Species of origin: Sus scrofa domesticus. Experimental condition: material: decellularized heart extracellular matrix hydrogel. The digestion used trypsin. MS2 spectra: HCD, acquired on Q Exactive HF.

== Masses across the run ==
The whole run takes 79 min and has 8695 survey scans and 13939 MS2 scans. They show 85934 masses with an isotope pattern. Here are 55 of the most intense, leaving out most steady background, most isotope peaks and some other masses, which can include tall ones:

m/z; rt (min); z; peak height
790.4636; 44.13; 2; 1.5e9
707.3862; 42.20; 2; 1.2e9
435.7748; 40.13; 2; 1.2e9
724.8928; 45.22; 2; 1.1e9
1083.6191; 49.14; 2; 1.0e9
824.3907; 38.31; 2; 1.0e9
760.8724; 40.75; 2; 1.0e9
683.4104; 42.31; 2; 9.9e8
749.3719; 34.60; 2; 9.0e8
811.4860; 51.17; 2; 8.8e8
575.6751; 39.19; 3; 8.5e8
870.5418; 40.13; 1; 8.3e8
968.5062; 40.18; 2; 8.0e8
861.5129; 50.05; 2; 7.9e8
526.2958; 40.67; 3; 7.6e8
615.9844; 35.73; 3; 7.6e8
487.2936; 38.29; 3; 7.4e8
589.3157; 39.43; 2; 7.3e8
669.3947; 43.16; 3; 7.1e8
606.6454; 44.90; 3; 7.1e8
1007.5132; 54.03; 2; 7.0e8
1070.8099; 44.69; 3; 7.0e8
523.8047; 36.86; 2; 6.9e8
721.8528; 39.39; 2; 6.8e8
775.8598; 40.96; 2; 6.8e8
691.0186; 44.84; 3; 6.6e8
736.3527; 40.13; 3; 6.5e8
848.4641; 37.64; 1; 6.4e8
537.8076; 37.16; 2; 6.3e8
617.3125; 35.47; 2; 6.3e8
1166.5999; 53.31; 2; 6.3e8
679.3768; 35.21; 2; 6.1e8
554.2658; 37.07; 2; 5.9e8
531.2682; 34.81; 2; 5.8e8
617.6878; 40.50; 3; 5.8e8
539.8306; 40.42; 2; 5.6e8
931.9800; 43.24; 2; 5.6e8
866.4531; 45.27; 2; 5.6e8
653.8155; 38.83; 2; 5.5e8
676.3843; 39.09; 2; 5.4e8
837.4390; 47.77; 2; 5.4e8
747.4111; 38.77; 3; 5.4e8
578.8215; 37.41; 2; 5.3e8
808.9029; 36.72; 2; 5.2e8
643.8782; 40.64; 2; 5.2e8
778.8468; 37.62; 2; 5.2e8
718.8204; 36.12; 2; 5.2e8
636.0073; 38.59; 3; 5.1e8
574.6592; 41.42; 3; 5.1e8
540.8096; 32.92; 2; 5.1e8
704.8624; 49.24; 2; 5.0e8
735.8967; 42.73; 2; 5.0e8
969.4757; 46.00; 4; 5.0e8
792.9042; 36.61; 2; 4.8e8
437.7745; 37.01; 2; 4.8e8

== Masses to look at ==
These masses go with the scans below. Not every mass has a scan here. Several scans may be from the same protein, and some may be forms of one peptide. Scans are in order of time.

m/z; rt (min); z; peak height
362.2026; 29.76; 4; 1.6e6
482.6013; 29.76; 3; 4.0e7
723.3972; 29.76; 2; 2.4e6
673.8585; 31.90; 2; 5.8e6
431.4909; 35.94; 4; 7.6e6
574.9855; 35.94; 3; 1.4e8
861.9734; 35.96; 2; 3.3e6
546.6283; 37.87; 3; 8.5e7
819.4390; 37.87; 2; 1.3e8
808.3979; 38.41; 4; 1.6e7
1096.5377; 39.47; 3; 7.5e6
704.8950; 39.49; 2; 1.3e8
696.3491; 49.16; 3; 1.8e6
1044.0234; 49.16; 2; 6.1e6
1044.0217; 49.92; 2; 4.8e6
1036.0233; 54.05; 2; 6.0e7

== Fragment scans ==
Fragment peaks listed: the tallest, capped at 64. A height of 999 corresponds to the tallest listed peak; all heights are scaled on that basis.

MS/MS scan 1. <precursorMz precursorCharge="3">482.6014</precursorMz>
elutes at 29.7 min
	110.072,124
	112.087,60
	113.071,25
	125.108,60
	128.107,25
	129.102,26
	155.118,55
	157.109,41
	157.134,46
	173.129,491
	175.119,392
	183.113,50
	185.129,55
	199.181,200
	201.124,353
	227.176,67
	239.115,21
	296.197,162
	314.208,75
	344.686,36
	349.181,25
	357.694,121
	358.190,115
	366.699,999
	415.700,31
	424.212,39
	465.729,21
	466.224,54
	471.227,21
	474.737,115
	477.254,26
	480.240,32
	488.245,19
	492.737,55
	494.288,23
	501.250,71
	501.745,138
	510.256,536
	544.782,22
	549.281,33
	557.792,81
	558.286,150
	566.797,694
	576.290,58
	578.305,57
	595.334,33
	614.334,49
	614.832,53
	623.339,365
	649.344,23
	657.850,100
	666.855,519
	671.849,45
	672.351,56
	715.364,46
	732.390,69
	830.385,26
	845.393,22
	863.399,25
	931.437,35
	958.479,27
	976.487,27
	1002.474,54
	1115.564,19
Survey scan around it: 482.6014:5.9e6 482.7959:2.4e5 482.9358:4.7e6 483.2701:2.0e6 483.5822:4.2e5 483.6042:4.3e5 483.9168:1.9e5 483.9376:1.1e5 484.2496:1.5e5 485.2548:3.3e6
Candidate peptides:
1. LSIIATDHTYRR, confident
Protein: Collagen alpha-1(VI) chain (A0A480QX91)
Peak assignments:
110.072: imm(H)
112.087: imm(R-NH3)
157.109: y1-H2O
157.134: int IA-CO
173.129: a2
175.119: y1
183.113: b2-H2O
185.129: int IA
199.181: int II-CO
201.124: b2
227.176: int II
239.115: int HT
296.197: b3-H2O
314.208: b3
357.694: y5-H2O^2
358.190: y5-NH3^2
366.699: y5^2
415.700: y6-NH3^2
424.212: y6^2
465.729: y7-H2O^2
466.224: y7-NH3^2
474.737: y7^2
477.254: y3-NH3
494.288: y3
501.250: y8-H2O^2
501.745: y8-NH3^2
510.256: y8^2
549.281: b10-H2O^2
557.792: y9-H2O^2
558.286: b10^2
566.797: y9^2
578.305: y4-NH3
595.334: y4
614.334: y10-H2O^2
614.832: y10-NH3^2
623.339: y10^2
657.850: y11-H2O^2
666.855: y11^2
715.364: y5-NH3
732.390: y5
830.385: y6-NH3
931.437: y7-NH3
1002.474: y8-NH3

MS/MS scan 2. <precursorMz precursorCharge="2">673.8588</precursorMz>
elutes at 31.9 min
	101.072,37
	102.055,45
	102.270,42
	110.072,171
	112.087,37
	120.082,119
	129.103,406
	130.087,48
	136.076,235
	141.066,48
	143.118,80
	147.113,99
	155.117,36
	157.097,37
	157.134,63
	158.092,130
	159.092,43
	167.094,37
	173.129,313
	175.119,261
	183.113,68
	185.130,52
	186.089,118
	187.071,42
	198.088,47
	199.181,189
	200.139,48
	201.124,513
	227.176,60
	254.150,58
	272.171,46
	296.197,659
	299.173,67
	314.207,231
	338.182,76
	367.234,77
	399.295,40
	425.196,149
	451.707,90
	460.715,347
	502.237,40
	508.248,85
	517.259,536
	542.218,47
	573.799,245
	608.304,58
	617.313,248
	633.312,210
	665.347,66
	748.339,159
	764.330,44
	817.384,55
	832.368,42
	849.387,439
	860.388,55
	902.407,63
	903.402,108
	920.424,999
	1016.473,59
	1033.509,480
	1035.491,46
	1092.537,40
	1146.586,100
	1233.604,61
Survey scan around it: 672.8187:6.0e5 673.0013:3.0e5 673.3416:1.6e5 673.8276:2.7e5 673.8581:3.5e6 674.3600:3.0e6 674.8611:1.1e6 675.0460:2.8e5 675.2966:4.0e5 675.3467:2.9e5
Relative to scan 1, the neutral mass is about 99.08 Da lighter. The peaks in common include scan 1's b2, b3 and y1. Moved by the same mass, divided by the ion's charge: scan 1's y5 to 633.312 (y4 here), y7^2 to 425.196 (y6^2 here), y8^2 to 460.715 (y7^2 here), y9^2 to 517.259 (y8^2 here), y10^2 to 573.799 (y9^2 here).
Candidate peptides:
1. LSIIATDH[+57.0215]TYR, likely
Protein: Collagen alpha-1(VI) chain (A0A480QX91), if the peptide is right
Peak assignments:
110.072: imm(H)
112.087: imm(R-NH3)
136.076: imm(Y)
157.134: int IA-CO
158.092: y1-NH3
173.129: a2
175.119: y1
183.113: b2-H2O
185.130: int IA
199.181: int II-CO
201.124: b2
227.176: int II
296.197: b3-H2O
314.207: b3
338.182: y2
425.196: y6^2
451.707: y7-H2O^2
460.715: y7^2
508.248: y8-H2O^2
517.259: y8^2
573.799: y9^2
608.304: y10-H2O^2
617.313: y10^2
633.312: y4
665.347: parent-NH3^2
748.339: y5
832.368: y6-NH3
849.387: y6
902.407: y7-H2O
903.402: y7-NH3
920.424: y7
1016.473: y8-NH3
1033.509: y8
1146.586: y9

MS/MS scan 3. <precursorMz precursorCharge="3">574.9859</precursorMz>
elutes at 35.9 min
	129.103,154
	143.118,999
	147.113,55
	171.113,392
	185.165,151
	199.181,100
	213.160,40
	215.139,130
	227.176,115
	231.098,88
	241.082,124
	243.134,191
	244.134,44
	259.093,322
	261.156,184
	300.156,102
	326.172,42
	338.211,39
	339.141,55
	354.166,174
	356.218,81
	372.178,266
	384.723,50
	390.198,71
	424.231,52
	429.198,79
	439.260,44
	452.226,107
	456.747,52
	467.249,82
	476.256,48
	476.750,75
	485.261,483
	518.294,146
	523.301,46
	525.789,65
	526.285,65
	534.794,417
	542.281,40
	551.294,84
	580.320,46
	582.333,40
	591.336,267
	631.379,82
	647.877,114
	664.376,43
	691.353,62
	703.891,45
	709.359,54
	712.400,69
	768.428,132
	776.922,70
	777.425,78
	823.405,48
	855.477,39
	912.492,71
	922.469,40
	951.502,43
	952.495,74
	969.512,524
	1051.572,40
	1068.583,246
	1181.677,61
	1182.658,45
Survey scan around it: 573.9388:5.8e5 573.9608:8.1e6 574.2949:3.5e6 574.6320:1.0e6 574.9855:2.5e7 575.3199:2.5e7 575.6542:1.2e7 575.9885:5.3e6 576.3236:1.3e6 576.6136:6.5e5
Candidate peptides:
1. GLEELLVGGSHLKENK, confident
Protein: Collagen alpha-1(VI) chain (A0A480QX91)
Peak assignments:
129.103: y1-H2O
143.118: a2
147.113: y1
171.113: b2
185.165: int LV-CO
199.181: int LL-CO
213.160: int LV
215.139: int LE-CO
227.176: int LL
231.098: int EE-CO
241.082: int EE-H2O
243.134: int LE
259.093: int EE
261.156: y2
300.156: b3
339.141: int GGSH
354.166: int LEE-H2O
356.218: int ELL
372.178: int LEE
384.723: y6^2
390.198: y3
429.198: b4
456.747: y8^2
476.256: y9-H2O^2
476.750: y9-NH3^2
485.261: y9^2
518.294: y4
525.789: y10-H2O^2
526.285: y10-NH3^2
534.794: y10^2
542.281: b5
582.333: y11-H2O^2
591.336: y11^2
631.379: y5
647.877: y12^2
703.891: y13-NH3^2
712.400: y13^2
776.922: y14^2
777.425: y14^2 13C
855.477: y7
912.492: y8
951.502: y9-H2O
969.512: y9
1068.583: y10

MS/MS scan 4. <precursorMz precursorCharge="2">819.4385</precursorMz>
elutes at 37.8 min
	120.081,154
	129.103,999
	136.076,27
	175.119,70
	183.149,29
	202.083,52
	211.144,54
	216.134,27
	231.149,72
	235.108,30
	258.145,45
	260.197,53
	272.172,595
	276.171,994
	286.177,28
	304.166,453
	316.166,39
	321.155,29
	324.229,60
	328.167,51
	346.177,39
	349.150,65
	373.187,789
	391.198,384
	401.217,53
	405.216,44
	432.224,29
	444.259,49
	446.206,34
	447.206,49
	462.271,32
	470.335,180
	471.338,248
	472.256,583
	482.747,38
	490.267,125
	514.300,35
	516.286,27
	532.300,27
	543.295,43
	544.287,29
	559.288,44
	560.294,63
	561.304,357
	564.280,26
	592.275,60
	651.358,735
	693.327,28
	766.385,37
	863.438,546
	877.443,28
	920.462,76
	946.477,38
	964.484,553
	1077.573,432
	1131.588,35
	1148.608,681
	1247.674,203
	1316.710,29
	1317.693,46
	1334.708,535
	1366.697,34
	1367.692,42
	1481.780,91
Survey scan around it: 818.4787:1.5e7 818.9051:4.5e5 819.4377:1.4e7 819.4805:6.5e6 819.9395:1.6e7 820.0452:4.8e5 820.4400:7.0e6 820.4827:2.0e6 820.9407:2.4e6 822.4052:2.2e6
Candidate peptides:
1. [+57.0215]-VFSVAITPDHLEPR, probable
Protein: Collagen alpha-1(VI) chain (A0A480QX91)
Peak assignments:
120.081: imm(F)
129.103: a1
175.119: y1
235.108: int FS
258.145: int SVA
272.172: y2
276.171: a2
286.177: int AIT
304.166: b2
373.187: b3-H2O
391.198: b3
401.217: y3
405.216: int FSVA
432.224: y7^2
462.271: a4
472.256: b4-H2O
482.747: y8^2
490.267: b4
514.300: y4
543.295: b5-H2O
561.304: b5
592.275: int PDHLE
651.358: y5
766.385: y6
863.438: y7
946.477: y8-H2O
964.484: y8
1077.573: y9
1131.588: y10-NH3
1148.608: y10
1247.674: y11
1317.693: y12-NH3
1334.708: y12
1366.697: b12
1367.692: b12 13C
1481.780: y13

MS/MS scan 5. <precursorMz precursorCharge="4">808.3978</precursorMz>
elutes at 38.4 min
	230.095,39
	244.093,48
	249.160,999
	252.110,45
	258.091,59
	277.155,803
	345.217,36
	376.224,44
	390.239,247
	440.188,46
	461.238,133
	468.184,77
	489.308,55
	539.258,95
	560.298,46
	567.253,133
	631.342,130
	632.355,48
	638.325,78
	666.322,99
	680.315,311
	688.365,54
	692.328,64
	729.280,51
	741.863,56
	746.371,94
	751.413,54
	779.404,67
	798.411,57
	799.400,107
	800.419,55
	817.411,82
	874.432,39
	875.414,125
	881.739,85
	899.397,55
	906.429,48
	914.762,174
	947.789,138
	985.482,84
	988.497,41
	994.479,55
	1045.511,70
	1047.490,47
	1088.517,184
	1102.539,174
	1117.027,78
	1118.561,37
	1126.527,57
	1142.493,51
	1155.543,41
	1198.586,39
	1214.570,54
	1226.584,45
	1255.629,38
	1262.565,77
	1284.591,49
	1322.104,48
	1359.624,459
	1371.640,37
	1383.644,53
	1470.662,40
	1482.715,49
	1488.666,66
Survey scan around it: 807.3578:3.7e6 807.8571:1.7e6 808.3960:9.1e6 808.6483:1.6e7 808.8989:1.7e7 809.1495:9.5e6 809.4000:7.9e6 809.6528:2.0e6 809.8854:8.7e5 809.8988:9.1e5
Candidate peptides:
1. YLIVVTDGH[+57.0215]PLEGYKEPC[+57.0215]GGLEDAVNEAK, possible
2. YLIVVTDGHPLEGYK[+57.0215]EPC[+57.0215]GGLEDAVNEAK, unlikely
Protein: Collagen alpha-1(VI) chain (A0A480QX91), if the peptide is right
Peak assignments (first sequence):
230.095: int PC[+57.0215]-CO
244.093: int NE
249.160: a2
252.110: int GH[+57.0215]
258.091: int PC[+57.0215]
277.155: b2
390.239: b3
461.238: y4
468.184: int TDGH[+57.0215]
489.308: b4
631.342: y6
680.315: y13^2
688.365: int PLEGYK
746.371: y7
875.414: y8
881.739: y24^3
914.762: y25^3
947.789: y26^3
985.482: y27^3
988.497: y9
1045.511: y10
1088.517: y20^2
1102.539: y11
1262.565: y12
1322.104: y24^2
1359.624: y13
1371.640: y25^2
1470.662: y14-H2O
1488.666: y14

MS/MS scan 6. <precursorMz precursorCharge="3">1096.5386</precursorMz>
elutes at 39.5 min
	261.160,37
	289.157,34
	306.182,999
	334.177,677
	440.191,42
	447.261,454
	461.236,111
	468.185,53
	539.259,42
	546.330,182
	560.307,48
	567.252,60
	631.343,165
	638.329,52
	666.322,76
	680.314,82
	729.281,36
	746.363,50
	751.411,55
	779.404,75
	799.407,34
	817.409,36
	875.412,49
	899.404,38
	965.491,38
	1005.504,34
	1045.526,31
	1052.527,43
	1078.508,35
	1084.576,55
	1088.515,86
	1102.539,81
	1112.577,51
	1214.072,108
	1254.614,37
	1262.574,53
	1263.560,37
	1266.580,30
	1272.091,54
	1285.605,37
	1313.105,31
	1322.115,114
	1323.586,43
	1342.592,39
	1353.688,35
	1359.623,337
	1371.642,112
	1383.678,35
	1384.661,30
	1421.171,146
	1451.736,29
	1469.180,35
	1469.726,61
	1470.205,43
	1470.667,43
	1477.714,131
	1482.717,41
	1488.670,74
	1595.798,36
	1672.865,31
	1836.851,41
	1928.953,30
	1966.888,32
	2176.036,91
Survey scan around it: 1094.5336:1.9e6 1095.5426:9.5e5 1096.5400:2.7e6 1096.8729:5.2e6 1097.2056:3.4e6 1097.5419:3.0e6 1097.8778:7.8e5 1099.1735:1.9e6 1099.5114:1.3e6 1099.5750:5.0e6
Candidate peptides: not identified

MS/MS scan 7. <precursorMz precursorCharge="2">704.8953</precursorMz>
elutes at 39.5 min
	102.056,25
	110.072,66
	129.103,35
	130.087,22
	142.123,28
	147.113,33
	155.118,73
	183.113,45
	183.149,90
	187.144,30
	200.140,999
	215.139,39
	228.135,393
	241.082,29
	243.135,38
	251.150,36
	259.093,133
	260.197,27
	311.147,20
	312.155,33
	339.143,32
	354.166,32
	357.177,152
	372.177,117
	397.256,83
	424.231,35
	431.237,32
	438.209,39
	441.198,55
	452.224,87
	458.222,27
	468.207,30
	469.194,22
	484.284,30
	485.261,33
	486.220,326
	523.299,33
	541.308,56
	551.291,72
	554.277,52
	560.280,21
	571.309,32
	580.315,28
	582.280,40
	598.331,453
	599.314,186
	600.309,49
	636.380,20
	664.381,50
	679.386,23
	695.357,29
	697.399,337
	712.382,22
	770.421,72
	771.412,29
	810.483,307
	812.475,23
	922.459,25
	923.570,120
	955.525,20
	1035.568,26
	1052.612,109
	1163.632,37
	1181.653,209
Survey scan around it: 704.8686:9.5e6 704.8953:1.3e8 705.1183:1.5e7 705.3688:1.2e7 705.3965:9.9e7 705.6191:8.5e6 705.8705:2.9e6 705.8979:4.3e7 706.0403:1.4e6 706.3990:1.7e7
Against scan 3, this peptide measures about 314.16 Da lighter. Recurring here: that scan's y1. Shifted by that mass: scan 3's y7 to 541.308 (y5 here), y8 to 598.331 (y6 here).
Candidate peptides:
1. [+57.0215]-GLEELLVGGSHLK, possible
Protein: Collagen alpha-1(VI) chain (A0A480QX91), if the peptide is right
Peak assignments:
102.056: imm(E)
110.072: imm(H)
129.103: y1-H2O
130.087: y1-NH3
147.113: y1
200.140: a2
215.139: int LE-CO
228.135: b2
241.082: int EE-H2O
243.135: int LE
251.150: int HL
259.093: int EE
260.197: y2
339.143: int GGSH
354.166: int LEE-H2O
357.177: b3
372.177: int LEE
397.256: y3
458.222: a4
468.207: b4-H2O
484.284: y4
485.261: int LEEL
486.220: b4
523.299: y5-H2O
541.308: y5
580.315: y6-H2O
598.331: y6
679.386: y7-H2O
697.399: y7
712.382: b6
810.483: y8
923.570: y9
1052.612: y10
1163.632: y11-H2O
1181.653: y11

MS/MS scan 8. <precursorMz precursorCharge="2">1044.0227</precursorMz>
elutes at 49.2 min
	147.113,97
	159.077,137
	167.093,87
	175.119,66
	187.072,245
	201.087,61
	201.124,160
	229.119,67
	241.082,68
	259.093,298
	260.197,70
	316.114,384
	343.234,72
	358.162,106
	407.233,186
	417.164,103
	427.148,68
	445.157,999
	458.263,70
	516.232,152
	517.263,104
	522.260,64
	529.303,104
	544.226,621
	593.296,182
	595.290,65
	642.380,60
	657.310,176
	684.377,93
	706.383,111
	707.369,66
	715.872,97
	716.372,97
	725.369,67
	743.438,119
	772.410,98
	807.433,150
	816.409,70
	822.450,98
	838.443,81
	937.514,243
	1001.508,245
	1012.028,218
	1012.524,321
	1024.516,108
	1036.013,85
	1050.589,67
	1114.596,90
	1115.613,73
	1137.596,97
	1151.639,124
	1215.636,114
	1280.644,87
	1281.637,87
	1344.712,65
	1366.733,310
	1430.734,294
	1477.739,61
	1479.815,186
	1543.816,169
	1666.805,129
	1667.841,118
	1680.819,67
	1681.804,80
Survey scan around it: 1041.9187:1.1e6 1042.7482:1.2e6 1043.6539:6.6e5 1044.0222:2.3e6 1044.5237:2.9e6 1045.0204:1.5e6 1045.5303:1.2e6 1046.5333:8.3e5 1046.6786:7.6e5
Candidate peptides:
1. DAEEVISQTIH[+57.0215]TIADM[+15.9949]IK, probable
Protein: Collagen alpha-1(VI) chain (A0A480QX91)
Peak assignments:
147.113: y1
159.077: a2
187.072: b2
201.087: int AE
201.124: int IS
229.119: int EV
241.082: int EE-H2O
259.093: int EE
260.197: y2
316.114: b3
343.234: y3-CH4SO
358.162: int EEV
407.233: y3
417.164: a4
427.148: b4-H2O
445.157: b4
458.263: y4-CH4SO
516.232: a5
522.260: y4
544.226: b5
593.296: y5
642.380: y6-CH4SO
657.310: b6
706.383: y6
715.872: y12^2
716.372: y12^2 13C
772.410: y13^2
807.433: y7
937.514: y8-CH4SO
1001.508: y8
1012.028: parent-CH4SO^2
1012.524: parent-CH4SO^2 13C
1050.589: y9-CH4SO
1114.596: y9
1151.639: y10-CH4SO
1215.636: y10
1366.733: y12-CH4SO
1430.734: y12
1479.815: y13-CH4SO
1543.816: y13
1680.819: b15

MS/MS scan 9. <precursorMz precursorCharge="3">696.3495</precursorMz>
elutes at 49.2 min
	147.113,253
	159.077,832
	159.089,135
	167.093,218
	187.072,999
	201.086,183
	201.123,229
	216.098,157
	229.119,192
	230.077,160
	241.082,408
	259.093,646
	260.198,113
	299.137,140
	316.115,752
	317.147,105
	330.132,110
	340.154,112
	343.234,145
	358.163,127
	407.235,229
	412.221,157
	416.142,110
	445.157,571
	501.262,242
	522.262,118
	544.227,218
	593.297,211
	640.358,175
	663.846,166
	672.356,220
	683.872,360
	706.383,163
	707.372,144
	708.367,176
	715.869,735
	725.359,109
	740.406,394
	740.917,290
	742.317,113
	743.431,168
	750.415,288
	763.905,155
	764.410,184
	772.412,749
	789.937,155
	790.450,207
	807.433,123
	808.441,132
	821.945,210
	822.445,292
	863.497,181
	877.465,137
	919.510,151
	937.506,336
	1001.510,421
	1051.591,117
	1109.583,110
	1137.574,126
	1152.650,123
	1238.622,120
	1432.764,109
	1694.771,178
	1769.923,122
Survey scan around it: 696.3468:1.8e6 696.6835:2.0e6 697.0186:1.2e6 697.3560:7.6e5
The same neutral mass as scan 8, in a different charge state and at about the same time. Shared peaks include that scan's y3, y4, y5, y6, y7, y8, y12^2 and y13^2.
Candidate peptides:
1. DAEEVISQTIH[+57.0215]TIADM[+15.9949]IK, probable
Protein: Collagen alpha-1(VI) chain (A0A480QX91)
Peak assignments:
147.113: y1
159.077: a2
187.072: b2
201.086: int AE
201.123: int IS
216.098: int SQ
229.119: int EV
241.082: int EE-H2O
259.093: int EE
260.198: y2
299.137: int SQT-H2O
316.115: b3
317.147: int SQT
330.132: int AEE
340.154: int EEV-H2O
343.234: y3-CH4SO
358.163: int EEV
407.235: y3
445.157: b4
501.262: y8^2
522.262: y4
544.227: b5
593.297: y5
640.358: y11-CH4SO^2
663.846: y11-NH3^2
672.356: y11^2
683.872: y12-CH4SO^2
706.383: y6
715.869: y12^2
743.431: y7-CH4SO
763.905: y13-NH3^2
764.410: y13-NH3^2 13C
772.412: y13^2
807.433: y7
821.945: y14^2
822.445: y14^2 13C
877.465: y15-H2O^2
937.506: y8-CH4SO
1001.510: y8

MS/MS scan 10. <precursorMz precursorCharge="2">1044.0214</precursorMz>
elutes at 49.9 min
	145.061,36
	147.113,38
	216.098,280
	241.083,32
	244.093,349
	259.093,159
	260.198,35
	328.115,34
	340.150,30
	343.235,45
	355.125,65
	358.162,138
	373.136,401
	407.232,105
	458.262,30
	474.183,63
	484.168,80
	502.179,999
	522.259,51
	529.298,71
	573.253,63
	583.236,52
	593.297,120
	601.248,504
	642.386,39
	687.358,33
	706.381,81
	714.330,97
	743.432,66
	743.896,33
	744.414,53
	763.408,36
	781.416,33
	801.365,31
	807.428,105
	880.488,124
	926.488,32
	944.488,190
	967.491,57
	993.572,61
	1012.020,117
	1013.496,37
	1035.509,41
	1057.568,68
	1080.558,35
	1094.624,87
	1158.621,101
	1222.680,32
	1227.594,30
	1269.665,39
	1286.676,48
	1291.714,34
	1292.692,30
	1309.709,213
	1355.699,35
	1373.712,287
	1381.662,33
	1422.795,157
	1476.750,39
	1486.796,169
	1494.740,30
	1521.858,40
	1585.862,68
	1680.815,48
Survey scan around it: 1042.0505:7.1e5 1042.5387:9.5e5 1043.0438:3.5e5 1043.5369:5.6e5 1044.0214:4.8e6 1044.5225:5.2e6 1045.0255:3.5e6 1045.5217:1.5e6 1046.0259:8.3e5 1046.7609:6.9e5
The same neutral mass as scan 9, at another charge. A modification may sit on another residue here, which would move the fragments between the two sites. Recurring here: scan 9's y1, y2, y3, y4, y5, y6 and y7.
Candidate peptides:
1. [+57.0215]-DAEEVISQTIHTIADM[+15.9949]IK, likely
Protein: Collagen alpha-1(VI) chain (A0A480QX91), if the peptide is right
Peak assignments:
145.061: a1
147.113: y1
216.098: a2
241.083: int EE-H2O
244.093: b2
259.093: int EE
260.198: y2
340.150: int EEV-H2O
343.235: y3-CH4SO
355.125: b3-H2O
358.162: int EEV
373.136: b3
407.232: y3
458.262: y4-CH4SO
474.183: a4
484.168: b4-H2O
502.179: b4
522.259: y4
529.298: y5-CH4SO
573.253: a5
583.236: b5-H2O
593.297: y5
601.248: b5
642.386: y6-CH4SO
687.358: y12^2
706.381: y6
714.330: b6
743.432: y7-CH4SO
743.896: y13^2
801.365: b7
807.428: y7
880.488: y8-CH4SO
944.488: y8
993.572: y9-CH4SO
1012.020: parent-CH4SO^2
1035.509: parent-NH3^2
1057.568: y9
1094.624: y10-CH4SO
1158.621: y10
1222.680: y11-CH4SO
1286.676: y11
1309.709: y12-CH4SO
1355.699: y12-H2O
1373.712: y12
1381.662: b12
1422.795: y13-CH4SO
1486.796: y13
1494.740: b13
1521.858: y14-CH4SO
1585.862: y14
1680.815: b15

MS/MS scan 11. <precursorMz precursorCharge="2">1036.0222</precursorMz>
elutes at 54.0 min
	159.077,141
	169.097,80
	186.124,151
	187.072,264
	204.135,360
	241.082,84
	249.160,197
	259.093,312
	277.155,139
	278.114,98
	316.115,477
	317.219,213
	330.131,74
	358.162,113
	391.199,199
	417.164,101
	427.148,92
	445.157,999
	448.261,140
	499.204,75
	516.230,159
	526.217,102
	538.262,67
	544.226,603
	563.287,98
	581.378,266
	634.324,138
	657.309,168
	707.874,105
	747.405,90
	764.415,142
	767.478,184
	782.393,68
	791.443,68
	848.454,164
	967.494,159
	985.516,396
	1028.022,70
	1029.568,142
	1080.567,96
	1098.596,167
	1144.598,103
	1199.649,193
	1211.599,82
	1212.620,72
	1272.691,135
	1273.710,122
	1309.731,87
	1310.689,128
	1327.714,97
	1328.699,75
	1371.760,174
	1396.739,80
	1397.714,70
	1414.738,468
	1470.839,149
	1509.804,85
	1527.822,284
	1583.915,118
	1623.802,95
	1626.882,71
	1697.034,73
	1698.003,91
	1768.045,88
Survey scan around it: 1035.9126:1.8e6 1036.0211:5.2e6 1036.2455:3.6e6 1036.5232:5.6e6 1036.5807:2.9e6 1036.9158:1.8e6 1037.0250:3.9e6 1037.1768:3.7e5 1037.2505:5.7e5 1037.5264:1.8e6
Candidate peptides: not identified

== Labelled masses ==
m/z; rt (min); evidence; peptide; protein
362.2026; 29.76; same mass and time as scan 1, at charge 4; LSIIATDHTYRR; Collagen alpha-1(VI) chain (A0A480QX91)
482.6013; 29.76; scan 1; LSIIATDHTYRR; Collagen alpha-1(VI) chain (A0A480QX91)
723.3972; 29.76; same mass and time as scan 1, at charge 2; LSIIATDHTYRR; Collagen alpha-1(VI) chain (A0A480QX91)
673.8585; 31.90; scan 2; LSIIATDH[+57.0215]TYR (uncertain); Collagen alpha-1(VI) chain (A0A480QX91), if the peptide is right
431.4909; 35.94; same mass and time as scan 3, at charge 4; GLEELLVGGSHLKENK; Collagen alpha-1(VI) chain (A0A480QX91)
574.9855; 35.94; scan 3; GLEELLVGGSHLKENK; Collagen alpha-1(VI) chain (A0A480QX91)
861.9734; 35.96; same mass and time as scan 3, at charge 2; GLEELLVGGSHLKENK; Collagen alpha-1(VI) chain (A0A480QX91)
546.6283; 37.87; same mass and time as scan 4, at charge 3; [+57.0215]-VFSVAITPDHLEPR; Collagen alpha-1(VI) chain (A0A480QX91)
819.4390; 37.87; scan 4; [+57.0215]-VFSVAITPDHLEPR; Collagen alpha-1(VI) chain (A0A480QX91)
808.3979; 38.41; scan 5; YLIVVTDGH[+57.0215]PLEGYKEPC[+57.0215]GGLEDAVNEAK (uncertain); Collagen alpha-1(VI) chain (A0A480QX91), if the peptide is right
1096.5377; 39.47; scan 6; not assigned; -
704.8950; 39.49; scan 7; [+57.0215]-GLEELLVGGSHLK (uncertain); Collagen alpha-1(VI) chain (A0A480QX91), if the peptide is right
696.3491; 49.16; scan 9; DAEEVISQTIH[+57.0215]TIADM[+15.9949]IK; Collagen alpha-1(VI) chain (A0A480QX91)
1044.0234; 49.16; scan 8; DAEEVISQTIH[+57.0215]TIADM[+15.9949]IK; Collagen alpha-1(VI) chain (A0A480QX91)
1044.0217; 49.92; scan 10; [+57.0215]-DAEEVISQTIHTIADM[+15.9949]IK (uncertain); Collagen alpha-1(VI) chain (A0A480QX91), if the peptide is right
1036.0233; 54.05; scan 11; not assigned; -

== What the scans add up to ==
- Scans 1, 3, 4, 8 and 9: 4 peptides of Collagen alpha-1(VI) chain (A0A480QX91). These scans cover residues 136-151, 186-211 and 223-240 of its 1149 residues. Scans 2, 5, 7 and 10 may belong here too.